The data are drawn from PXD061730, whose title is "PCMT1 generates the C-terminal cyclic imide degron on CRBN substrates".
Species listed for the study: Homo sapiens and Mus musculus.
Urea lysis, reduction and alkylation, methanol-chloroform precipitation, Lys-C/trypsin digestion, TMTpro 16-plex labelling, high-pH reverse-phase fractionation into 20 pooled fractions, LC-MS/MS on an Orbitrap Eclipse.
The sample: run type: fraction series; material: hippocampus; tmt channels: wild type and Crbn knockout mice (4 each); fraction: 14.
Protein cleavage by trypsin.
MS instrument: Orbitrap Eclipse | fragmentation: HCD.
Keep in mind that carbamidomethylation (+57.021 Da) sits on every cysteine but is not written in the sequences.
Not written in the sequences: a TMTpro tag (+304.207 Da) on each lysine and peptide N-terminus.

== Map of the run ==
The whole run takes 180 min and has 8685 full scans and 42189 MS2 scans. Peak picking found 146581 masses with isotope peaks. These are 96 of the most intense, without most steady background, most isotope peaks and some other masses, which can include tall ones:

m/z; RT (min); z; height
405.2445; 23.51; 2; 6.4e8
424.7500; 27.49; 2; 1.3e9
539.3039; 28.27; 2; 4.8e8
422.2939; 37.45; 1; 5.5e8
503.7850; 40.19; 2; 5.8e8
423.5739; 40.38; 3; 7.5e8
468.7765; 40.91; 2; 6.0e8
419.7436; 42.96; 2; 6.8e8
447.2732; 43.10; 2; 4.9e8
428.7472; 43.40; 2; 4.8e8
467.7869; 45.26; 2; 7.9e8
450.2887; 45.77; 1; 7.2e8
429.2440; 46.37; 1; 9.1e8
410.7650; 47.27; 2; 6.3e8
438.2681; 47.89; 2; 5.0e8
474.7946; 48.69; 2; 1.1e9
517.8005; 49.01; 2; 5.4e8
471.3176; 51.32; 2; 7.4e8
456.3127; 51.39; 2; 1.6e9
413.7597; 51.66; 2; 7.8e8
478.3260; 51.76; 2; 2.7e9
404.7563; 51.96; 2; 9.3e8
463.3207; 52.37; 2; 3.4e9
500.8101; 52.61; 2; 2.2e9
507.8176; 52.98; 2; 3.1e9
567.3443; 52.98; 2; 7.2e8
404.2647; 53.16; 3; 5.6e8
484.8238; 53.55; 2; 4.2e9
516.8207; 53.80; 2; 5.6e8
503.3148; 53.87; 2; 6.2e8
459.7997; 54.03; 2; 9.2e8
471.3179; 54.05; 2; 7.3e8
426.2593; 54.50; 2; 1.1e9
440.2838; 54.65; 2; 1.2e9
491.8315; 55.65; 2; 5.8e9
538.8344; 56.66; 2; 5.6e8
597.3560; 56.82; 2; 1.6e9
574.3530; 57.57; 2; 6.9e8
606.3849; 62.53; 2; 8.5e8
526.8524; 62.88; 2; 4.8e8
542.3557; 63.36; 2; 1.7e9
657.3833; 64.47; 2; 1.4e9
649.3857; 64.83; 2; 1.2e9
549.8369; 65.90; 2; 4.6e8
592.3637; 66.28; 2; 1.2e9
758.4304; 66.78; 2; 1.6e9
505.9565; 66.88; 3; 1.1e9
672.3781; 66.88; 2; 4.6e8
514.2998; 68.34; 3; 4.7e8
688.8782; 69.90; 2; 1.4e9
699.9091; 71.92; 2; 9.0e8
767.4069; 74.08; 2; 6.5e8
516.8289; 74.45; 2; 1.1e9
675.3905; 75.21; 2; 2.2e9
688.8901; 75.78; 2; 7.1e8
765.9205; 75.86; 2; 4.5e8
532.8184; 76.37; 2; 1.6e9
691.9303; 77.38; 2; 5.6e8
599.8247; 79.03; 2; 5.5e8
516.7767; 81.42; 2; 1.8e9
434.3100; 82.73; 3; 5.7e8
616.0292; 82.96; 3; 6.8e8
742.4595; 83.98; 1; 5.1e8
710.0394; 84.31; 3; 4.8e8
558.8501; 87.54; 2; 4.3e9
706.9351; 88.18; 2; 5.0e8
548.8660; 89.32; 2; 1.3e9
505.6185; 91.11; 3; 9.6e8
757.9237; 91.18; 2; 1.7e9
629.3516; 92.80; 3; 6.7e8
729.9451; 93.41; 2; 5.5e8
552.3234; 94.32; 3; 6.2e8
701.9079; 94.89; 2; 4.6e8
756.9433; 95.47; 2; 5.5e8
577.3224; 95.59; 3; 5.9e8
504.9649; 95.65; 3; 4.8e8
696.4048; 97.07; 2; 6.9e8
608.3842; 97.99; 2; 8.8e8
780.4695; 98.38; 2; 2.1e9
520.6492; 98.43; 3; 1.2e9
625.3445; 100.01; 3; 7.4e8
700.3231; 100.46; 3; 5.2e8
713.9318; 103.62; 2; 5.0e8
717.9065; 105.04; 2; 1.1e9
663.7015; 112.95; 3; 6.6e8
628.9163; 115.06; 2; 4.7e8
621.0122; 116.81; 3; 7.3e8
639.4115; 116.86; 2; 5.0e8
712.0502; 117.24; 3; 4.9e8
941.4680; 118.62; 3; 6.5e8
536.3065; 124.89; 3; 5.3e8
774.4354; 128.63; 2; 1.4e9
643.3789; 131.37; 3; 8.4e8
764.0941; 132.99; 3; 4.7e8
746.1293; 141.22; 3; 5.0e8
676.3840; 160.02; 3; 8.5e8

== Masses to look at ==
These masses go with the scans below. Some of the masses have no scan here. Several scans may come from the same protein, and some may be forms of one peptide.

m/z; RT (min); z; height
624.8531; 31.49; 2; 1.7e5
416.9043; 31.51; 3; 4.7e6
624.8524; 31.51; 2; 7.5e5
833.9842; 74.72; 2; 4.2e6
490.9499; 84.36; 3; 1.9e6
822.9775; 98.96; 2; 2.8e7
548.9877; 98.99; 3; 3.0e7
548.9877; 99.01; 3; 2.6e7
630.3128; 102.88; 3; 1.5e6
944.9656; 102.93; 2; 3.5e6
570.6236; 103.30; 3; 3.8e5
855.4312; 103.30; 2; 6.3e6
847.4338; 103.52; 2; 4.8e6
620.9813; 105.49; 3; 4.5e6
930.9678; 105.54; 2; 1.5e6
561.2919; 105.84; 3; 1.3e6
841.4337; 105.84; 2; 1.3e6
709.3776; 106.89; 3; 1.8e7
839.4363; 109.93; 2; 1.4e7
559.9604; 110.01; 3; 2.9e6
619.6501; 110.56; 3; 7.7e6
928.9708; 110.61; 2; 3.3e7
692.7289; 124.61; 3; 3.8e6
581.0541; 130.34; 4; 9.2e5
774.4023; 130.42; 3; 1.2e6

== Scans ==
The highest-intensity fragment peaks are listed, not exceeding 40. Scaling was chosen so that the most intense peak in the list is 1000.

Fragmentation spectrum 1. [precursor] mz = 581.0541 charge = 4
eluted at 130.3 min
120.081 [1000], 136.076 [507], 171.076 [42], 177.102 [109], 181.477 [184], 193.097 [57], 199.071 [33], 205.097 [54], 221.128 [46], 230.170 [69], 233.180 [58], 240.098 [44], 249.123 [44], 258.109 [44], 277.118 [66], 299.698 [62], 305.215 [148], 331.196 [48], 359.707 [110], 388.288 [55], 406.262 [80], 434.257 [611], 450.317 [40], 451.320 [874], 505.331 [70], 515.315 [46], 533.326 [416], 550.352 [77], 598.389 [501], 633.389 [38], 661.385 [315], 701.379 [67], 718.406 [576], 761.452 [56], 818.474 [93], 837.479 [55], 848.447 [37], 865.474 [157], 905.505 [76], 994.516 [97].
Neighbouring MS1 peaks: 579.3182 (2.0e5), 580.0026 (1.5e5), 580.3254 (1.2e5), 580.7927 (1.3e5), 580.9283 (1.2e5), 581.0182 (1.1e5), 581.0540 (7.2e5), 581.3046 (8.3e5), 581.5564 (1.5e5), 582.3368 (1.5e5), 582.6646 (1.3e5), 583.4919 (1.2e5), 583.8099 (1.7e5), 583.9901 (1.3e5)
Putative peptide: EVQGFESSTFSGYFK
Probability: 99%
Assigned peaks:
* 120.081 = immonium F
* 451.320 = y1
* 434.257 = b1
* 718.406 = b4
* 136.076 = immonium Y
* 598.389 = y2
* 533.326 = b2
* 661.385 = b3
* 865.474 = b5
* 305.215 = cleaved tag
* 177.102 = int. GF-CO
* 994.516 = b6
* 818.474 = y4
* 406.262 = a1
* 905.505 = y5
* 505.331 = a2
* 701.379 = b4-NH3
* 277.118 = int. FE
* 299.698 = y2 2+
* 761.452 = y3
* 837.479 = a5
* 205.097 = int. GF
* 515.315 = b2-H2O
* 221.128 = int. TF-CO
* 249.123 = int. TF
* 633.389 = a3
* 848.447 = b5-NH3

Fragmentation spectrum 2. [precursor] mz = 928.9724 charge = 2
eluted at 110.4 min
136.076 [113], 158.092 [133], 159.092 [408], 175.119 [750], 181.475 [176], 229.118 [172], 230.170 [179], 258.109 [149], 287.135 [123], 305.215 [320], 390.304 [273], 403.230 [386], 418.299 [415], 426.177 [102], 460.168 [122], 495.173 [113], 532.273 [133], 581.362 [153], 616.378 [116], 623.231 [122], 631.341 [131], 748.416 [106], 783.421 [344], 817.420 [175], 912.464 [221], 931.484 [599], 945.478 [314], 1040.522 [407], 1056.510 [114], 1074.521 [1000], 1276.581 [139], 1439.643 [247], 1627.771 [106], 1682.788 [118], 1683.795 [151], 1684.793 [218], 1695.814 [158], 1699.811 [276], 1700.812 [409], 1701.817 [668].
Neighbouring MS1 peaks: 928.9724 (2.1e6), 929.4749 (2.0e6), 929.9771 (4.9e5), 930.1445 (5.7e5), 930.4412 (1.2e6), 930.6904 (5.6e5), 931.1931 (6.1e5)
Putative peptide: LYSDEQWVEVER
Probability: 99%
Assigned peaks:
* 1074.521 = y8
* 175.119 = y1
* 418.299 = b1
* 159.092 = immonium W
* 1040.522 = b6
* 403.230 = y3
* 783.421 = b4
* 305.215 = cleaved tag
* 945.478 = y7
* 390.304 = a1
* 1439.643 = y11
* 912.464 = b5
* 817.420 = y6
* 229.118 = int. VE
* 581.362 = b2
* 258.109 = int. EQ
* 1276.581 = y10
* 158.092 = y1-NH3
* 532.273 = y4
* 631.341 = y5
* 287.135 = y2-NH3
* 460.168 = int. SDEQ
* 1056.510 = y8-H2O
* 495.173 = int. YSDE
* 136.076 = immonium Y

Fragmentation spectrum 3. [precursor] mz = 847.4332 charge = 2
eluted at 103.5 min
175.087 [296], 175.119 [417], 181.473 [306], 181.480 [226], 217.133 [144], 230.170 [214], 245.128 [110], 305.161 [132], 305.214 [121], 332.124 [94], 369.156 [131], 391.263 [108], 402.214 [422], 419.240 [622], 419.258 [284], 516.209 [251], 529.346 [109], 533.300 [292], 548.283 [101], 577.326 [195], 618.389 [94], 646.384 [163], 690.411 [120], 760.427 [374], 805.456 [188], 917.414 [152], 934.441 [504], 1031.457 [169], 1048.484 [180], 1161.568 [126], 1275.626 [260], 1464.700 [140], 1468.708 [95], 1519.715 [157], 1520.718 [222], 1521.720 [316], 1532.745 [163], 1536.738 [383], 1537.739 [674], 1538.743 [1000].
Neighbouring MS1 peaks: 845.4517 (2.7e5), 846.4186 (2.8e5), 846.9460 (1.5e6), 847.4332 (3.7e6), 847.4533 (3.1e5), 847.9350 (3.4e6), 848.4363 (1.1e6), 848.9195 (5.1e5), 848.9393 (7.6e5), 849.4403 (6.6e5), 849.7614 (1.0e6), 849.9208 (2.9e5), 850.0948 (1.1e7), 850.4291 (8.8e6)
Putative peptide: NNLNPSW(ox)EPFR
Probability: 60%
Could also be: NNLNP(ox)SWEPFR, probability 10%
Assigned peaks (first sequence):
* 419.240 = y3
* 934.441 = y7
* 402.214 = y3-NH3
* 175.119 = y1
* 760.427 = b4
* 533.300 = b2
* 419.258 = b1
* 1275.626 = b8
* 516.209 = int. PSW(ox)E
* 1048.484 = y8
* 1031.457 = y8-NH3
* 646.384 = b3
* 917.414 = y7-NH3
* 217.133 = int. PF-CO
* 305.161 = y2-NH3
* 1161.568 = y9
* 305.214 = cleaved tag
* 245.128 = int. PF
* 391.263 = a1
* 548.283 = y4
* 618.389 = a3
* 332.124 = int. W(ox)E

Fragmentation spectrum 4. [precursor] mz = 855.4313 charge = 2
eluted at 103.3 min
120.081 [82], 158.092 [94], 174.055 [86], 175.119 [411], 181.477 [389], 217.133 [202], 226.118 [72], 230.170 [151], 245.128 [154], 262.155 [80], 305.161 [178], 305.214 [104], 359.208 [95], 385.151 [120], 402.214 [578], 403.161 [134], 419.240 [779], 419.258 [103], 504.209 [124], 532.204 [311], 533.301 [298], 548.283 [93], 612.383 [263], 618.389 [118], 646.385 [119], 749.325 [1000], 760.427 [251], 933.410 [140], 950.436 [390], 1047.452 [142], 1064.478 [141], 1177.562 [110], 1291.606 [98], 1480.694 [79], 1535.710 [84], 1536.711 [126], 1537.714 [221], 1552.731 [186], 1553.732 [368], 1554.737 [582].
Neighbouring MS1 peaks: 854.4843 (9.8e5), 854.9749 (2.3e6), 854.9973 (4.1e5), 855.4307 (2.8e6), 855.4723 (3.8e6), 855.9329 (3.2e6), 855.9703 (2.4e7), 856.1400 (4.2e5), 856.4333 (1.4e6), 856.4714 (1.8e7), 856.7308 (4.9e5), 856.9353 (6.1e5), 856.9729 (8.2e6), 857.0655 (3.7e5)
Putative peptide: NNLNPSW(diox)EPFR
Probability: 85%
Assigned peaks:
* 749.325 = y5-NH3
* 419.240 = y3
* 402.214 = y3-NH3
* 175.119 = y1
* 950.436 = y7
* 532.204 = int. PSW(diox)E
* 533.301 = b2
* 760.427 = b4
* 217.133 = int. PF-CO
* 305.161 = y2-NH3
* 245.128 = int. PF
* 1047.452 = y8-NH3
* 1064.478 = y8
* 933.410 = y7-NH3
* 403.161 = int. PSW(diox)
* 385.151 = int. PSW(diox)-H2O
* 646.385 = b3
* 618.389 = a3
* 1177.562 = y9
* 305.214 = cleaved tag
* 419.258 = b1
* 158.092 = y1-NH3
* 548.283 = y4
* 120.081 = immonium F

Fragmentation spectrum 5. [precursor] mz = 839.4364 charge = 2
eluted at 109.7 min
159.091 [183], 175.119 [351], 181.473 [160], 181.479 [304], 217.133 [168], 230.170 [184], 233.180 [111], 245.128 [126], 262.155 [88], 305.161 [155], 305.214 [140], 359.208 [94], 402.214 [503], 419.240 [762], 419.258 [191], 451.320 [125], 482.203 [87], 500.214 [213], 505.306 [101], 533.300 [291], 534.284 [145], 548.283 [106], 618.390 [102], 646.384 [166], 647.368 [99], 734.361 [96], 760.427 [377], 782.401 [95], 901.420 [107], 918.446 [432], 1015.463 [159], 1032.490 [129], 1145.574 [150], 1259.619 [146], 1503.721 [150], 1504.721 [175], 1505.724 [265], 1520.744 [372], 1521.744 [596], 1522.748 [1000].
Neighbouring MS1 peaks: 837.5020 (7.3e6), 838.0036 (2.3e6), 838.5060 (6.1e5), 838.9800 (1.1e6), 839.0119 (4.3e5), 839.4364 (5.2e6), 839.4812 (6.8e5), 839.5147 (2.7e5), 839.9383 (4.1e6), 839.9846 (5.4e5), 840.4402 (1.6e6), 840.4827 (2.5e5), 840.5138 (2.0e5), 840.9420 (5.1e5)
Compared with scan 4, this peptide measures about 31.99 Da lighter. Shared peaks include scan 4's b1, b2, b3, b4, y1, y3 and y4. Shifted by that mass: scan 4's y7 to 918.446, y8 to 1032.490, y9 to 1145.574.
Putative peptide: NNLNPSWEPFR
Probability: 99%
Assigned peaks:
* 419.240 = y3
* 402.214 = y3-NH3
* 918.446 = y7
* 760.427 = b4
* 175.119 = y1
* 533.300 = b2
* 500.214 = int. PSWE
* 419.258 = b1
* 159.091 = immonium W
* 217.133 = int. PF-CO
* 646.384 = b3
* 1015.463 = y8-NH3
* 305.161 = y2-NH3
* 1145.574 = y9
* 305.214 = cleaved tag
* 1032.490 = y8
* 245.128 = int. PF
* 901.420 = y7-NH3
* 548.283 = y4
* 618.390 = a3
* 505.306 = a2
* 734.361 = y5

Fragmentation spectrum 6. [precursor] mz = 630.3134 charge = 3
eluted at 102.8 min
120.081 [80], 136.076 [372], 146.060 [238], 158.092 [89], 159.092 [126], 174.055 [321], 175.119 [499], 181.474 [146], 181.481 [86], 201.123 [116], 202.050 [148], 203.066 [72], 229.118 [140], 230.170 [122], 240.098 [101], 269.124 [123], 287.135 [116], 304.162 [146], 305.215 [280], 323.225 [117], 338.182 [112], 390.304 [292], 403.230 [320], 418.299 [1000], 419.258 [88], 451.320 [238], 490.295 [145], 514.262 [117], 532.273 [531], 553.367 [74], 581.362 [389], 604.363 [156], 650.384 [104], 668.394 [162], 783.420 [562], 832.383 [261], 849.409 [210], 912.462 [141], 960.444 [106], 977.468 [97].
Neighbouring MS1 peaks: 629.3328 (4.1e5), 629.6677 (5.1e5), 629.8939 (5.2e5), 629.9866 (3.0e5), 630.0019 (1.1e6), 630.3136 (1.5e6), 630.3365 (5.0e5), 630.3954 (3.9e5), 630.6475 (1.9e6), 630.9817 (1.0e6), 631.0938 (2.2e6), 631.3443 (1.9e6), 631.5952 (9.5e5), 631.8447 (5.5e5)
Against scan 2, the neutral mass is about 31.99 Da heavier. Recurring here: that scan's b1, b2, b4, b5, y1, y3 and y4. Moved by the same mass: that scan's y6 to 849.409, y7 to 977.468.
Putative peptide: LYSDEQW(diox)VEVER
Probability: 90%
Assigned peaks:
* 418.299 = b1
* 783.420 = b4
* 532.273 = y4
* 175.119 = y1
* 581.362 = b2
* 136.076 = immonium Y
* 403.230 = y3
* 390.304 = a1
* 305.215 = cleaved tag
* 832.383 = y6-NH3
* 849.409 = y6
* 668.394 = b3
* 304.162 = y2
* 912.462 = b5
* 229.118 = int. VE
* 159.092 = immonium W
* 514.262 = y4-H2O
* 201.123 = int. VE-CO
* 287.135 = y2-NH3
* 960.444 = y7-NH3
* 650.384 = b3-H2O
* 977.468 = y7
* 158.092 = y1-NH3
* 553.367 = a2
* 203.066 = int. SD

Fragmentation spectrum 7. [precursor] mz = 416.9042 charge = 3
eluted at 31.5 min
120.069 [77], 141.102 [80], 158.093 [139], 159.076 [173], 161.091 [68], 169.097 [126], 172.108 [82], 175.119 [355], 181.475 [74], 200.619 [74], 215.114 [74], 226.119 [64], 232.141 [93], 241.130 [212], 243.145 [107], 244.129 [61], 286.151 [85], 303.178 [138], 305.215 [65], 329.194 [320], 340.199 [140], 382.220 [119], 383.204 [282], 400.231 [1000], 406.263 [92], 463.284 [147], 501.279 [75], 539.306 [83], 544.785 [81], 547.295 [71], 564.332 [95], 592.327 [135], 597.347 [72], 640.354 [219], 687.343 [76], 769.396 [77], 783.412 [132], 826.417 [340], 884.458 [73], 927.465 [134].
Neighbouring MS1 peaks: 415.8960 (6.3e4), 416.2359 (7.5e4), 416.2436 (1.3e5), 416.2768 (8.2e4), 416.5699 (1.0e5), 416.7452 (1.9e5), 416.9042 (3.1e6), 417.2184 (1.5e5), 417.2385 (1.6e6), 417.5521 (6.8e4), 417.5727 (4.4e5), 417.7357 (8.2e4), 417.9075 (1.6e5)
Putative peptide: TGETRPAGR
Probability: 99%
Assigned peaks:
* 400.231 = y4
* 175.119 = y1
* 826.417 = y8-NH3
* 329.194 = y6 2+
* 383.204 = y4-NH3
* 640.354 = y6-NH3
* 463.284 = b2
* 158.093 = y1-NH3
* 303.178 = y3
* 592.327 = b3
* 169.097 = int. PA
* 382.220 = y4-H2O
* 564.332 = a3
* 232.141 = y2
* 406.263 = b1
* 286.151 = y3-NH3
* 539.306 = y5-NH3
* 141.102 = int. PA-CO
* 769.396 = y7-NH3
* 200.619 = y4 2+
* 215.114 = y2-NH3
* 305.215 = cleaved tag
* 226.119 = int. PAG

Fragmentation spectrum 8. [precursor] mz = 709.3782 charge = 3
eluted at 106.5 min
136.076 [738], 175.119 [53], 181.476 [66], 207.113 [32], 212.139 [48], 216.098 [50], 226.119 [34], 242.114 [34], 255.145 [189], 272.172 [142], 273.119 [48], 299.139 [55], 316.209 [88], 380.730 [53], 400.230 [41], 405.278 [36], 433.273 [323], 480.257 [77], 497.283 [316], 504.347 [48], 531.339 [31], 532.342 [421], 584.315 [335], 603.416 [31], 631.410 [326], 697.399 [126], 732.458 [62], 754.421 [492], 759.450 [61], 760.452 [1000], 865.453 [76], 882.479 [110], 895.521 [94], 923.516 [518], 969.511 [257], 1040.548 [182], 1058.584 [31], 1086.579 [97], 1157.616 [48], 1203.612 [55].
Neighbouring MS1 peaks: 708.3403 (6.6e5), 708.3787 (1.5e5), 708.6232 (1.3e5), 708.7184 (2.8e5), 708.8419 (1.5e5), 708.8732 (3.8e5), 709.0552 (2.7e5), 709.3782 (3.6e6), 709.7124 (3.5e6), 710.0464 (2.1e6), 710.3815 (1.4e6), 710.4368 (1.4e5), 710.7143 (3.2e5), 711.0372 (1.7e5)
Putative peptide: QVVEYYASQGISPGAPR
Probability: 99%
Assigned peaks:
* 760.452 = b4
* 136.076 = immonium Y
* 923.516 = b5
* 754.421 = y8
* 532.342 = b2
* 584.315 = y6
* 631.410 = b3
* 433.273 = b1
* 497.283 = y5
* 969.511 = y10
* 255.145 = y2-NH3
* 1040.548 = y11
* 272.172 = y2
* 697.399 = y7
* 882.479 = y9
* 1086.579 = b6
* 895.521 = a5
* 480.257 = y5-NH3
* 865.453 = y9-NH3
* 732.458 = a4
* 1203.612 = y12
* 175.119 = y1
* 216.098 = int. SQ
* 504.347 = a2
* 273.119 = int. SQG
* 1157.616 = b7
* 400.230 = y4
* 405.278 = a1
* 226.119 = int. PGA
* 242.114 = int. SPG
* 603.416 = a3
* 1058.584 = a6

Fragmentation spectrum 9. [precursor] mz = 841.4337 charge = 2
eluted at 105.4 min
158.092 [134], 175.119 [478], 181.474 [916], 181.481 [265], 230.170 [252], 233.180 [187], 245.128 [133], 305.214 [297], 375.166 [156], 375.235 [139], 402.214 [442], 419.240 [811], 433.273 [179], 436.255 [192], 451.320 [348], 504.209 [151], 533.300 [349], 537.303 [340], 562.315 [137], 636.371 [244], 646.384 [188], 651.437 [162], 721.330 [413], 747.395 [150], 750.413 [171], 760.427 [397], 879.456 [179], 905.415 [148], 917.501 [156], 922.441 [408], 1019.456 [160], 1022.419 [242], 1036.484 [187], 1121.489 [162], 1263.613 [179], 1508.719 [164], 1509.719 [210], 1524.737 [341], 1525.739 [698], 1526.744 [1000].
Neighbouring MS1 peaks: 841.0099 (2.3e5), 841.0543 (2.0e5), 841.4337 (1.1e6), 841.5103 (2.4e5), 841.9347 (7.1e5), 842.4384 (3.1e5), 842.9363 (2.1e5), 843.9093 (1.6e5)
Against scan 5, this peptide measures about 3.99 Da heavier. The peaks in common include that scan's b2, b3, b4, y1 and y3. Moved by the same mass: scan 5's y7 to 922.441, y8 to 1036.484.
Putative peptide: NNLNPSW(kyn)EPFR
Probability: 85%
Assigned peaks:
* 419.240 = y3
* 175.119 = y1
* 402.214 = y3-NH3
* 721.330 = y5-NH3
* 922.441 = y7
* 760.427 = b4
* 533.300 = b2
* 305.214 = cleaved tag
* 646.384 = b3
* 1036.484 = y8
* 1019.456 = y8-NH3
* 375.166 = int. PSW(kyn)
* 504.209 = int. PSW(kyn)E
* 905.415 = y7-NH3
* 158.092 = y1-NH3

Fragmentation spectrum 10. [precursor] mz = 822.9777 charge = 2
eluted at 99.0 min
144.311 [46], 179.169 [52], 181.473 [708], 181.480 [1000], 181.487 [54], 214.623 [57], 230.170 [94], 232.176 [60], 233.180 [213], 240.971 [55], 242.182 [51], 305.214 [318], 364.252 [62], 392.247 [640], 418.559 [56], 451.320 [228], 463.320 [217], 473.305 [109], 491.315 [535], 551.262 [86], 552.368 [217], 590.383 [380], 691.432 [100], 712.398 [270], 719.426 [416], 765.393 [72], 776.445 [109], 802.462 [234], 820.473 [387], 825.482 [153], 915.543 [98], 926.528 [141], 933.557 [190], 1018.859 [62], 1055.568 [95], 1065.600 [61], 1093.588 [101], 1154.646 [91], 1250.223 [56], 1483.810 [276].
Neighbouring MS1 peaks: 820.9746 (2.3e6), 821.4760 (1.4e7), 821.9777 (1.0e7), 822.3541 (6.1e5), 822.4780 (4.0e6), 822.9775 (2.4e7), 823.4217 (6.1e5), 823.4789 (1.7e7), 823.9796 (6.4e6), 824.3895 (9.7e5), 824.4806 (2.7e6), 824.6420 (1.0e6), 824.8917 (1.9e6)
Putative peptide: SVVETLCTK
Probability: 99%
Assigned peaks:
* 392.247 = b1
* 491.315 = b2
* 719.426 = b4
* 820.473 = b5
* 590.383 = b3
* 305.214 = cleaved tag
* 712.398 = y3
* 802.462 = b5-H2O
* 451.320 = y1
* 463.320 = a2
* 552.368 = y2
* 933.557 = b6
* 825.482 = y4
* 926.528 = y5
* 473.305 = b2-H2O
* 1093.588 = b7
* 691.432 = a4
* 915.543 = b6-H2O
* 1055.568 = y6
* 1154.646 = y7
* 364.252 = a1
* 1065.600 = a7

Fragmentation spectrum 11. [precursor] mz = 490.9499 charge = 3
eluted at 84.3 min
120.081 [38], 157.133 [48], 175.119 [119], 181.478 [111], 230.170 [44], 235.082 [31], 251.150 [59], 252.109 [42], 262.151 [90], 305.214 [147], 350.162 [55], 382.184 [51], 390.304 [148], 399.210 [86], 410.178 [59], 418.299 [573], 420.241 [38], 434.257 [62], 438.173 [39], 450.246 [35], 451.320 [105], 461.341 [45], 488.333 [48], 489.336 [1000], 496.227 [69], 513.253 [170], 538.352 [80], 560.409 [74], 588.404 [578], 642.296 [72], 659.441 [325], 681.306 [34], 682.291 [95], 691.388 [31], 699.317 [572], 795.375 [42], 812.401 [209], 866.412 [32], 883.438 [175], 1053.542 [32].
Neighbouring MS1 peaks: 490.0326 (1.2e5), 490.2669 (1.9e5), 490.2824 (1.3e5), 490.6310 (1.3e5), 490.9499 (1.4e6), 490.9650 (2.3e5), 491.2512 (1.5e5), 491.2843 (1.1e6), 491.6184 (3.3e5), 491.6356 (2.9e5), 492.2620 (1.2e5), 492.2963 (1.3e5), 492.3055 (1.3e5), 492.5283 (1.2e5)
Putative peptide: IAVALGENHSR
Probability: 99%
Assigned peaks:
* 489.336 = b2
* 588.404 = b3
* 418.299 = b1
* 699.317 = y6
* 659.441 = b4
* 812.401 = y7
* 883.438 = y8
* 513.253 = y4
* 390.304 = a1
* 305.214 = cleaved tag
* 175.119 = y1
* 682.291 = y6-NH3
* 262.151 = y2
* 399.210 = y3
* 560.409 = a3
* 642.296 = y5
* 496.227 = y4-NH3
* 350.162 = y6 2+
* 382.184 = y3-NH3
* 461.341 = a2
* 252.109 = int. NH
* 795.375 = y7-NH3
* 438.173 = int. GENH
* 681.306 = y6-H2O
* 866.412 = y8-NH3
* 1053.542 = y10

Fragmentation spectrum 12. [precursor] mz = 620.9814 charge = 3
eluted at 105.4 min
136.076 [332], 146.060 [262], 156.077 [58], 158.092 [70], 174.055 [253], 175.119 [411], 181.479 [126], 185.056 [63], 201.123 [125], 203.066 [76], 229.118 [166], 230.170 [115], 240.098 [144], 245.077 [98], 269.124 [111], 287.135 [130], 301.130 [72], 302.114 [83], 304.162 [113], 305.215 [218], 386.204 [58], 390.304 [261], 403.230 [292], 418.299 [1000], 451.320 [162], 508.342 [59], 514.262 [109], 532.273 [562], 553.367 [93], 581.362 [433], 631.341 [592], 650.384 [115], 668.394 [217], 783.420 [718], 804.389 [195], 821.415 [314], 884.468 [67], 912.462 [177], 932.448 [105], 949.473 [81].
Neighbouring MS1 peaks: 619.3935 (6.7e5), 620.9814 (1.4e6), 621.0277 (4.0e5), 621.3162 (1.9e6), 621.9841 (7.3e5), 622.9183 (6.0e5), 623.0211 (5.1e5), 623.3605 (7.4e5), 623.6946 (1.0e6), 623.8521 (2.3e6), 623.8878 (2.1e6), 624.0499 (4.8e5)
Relative to scan 2, the neutral mass is about 3.99 Da heavier. The peaks in common include scan 2's b1, b2, b4, b5, y1, y3, y4 and y5. Shifted by that mass: that scan's y6 to 821.415, y7 to 949.473.
Putative peptide: LYSDEQW(kyn)VEVER
Probability: 90%
Assigned peaks:
* 418.299 = b1
* 783.420 = b4
* 631.341 = y5
* 532.273 = y4
* 581.362 = b2
* 175.119 = y1
* 136.076 = immonium Y
* 821.415 = y6
* 403.230 = y3
* 390.304 = a1
* 305.215 = cleaved tag
* 668.394 = b3
* 804.389 = y6-NH3
* 912.462 = b5
* 229.118 = int. VE
* 287.135 = y2-NH3
* 201.123 = int. VE-CO
* 650.384 = b3-H2O
* 304.162 = y2
* 514.262 = y4-H2O
* 932.448 = y7-NH3
* 245.077 = int. DE
* 553.367 = a2
* 949.473 = y7
* 203.066 = int. SD
* 158.092 = y1-NH3
* 884.468 = a5
* 185.056 = int. SD-H2O
* 386.204 = y3-NH3

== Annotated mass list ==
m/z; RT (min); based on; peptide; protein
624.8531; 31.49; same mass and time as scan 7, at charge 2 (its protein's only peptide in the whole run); TGETRPAGR; Znf428 (rests on one peptide)
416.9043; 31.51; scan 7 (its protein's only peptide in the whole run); TGETRPAGR; Znf428 (rests on one peptide)
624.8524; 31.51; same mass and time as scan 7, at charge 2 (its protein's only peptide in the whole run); TGETRPAGR; Znf428 (rests on one peptide)
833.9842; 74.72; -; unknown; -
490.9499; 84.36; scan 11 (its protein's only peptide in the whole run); IAVALGENHSR; Ipo13 (rests on one peptide)
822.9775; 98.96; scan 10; SVVETLCTK; Inpp5a
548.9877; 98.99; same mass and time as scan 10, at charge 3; SVVETLCTK; Inpp5a
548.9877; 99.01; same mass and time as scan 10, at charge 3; SVVETLCTK; Inpp5a
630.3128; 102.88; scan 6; LYSDEQW(diox)VEVER; Cpne6
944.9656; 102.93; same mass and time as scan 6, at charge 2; LYSDEQW(diox)VEVER; Cpne6
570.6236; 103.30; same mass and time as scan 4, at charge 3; NNLNPSW(diox)EPFR; Cpne6
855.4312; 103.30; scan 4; NNLNPSW(diox)EPFR; Cpne6
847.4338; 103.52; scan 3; NNLNPSW(ox)EPFR (uncertain); Cpne6, if the peptide is right
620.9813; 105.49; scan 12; LYSDEQW(kyn)VEVER; Cpne6
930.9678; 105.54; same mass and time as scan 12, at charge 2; LYSDEQW(kyn)VEVER; Cpne6
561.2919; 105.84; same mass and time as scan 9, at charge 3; NNLNPSW(kyn)EPFR; Cpne6
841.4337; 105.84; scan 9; NNLNPSW(kyn)EPFR; Cpne6
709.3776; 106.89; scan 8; QVVEYYASQGISPGAPR; Cpne6
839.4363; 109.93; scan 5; NNLNPSWEPFR; Cpne6
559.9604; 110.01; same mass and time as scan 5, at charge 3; NNLNPSWEPFR; Cpne6
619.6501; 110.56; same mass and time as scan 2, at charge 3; LYSDEQWVEVER; Cpne6
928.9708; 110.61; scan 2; LYSDEQWVEVER; Cpne6
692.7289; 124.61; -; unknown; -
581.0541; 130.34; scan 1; EVQGFESSTFSGYFK; Gsn
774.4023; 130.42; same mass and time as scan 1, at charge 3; EVQGFESSTFSGYFK; Gsn

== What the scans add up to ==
- Scans 2, 4, 5, 6, 8, 9 and 12: 3 peptides of Copine-6 (Cpne6, Q9Z140). These scans cover residues 48-59, 198-208 and 529-545 of its 557 residues. Scan 3 may belong here too.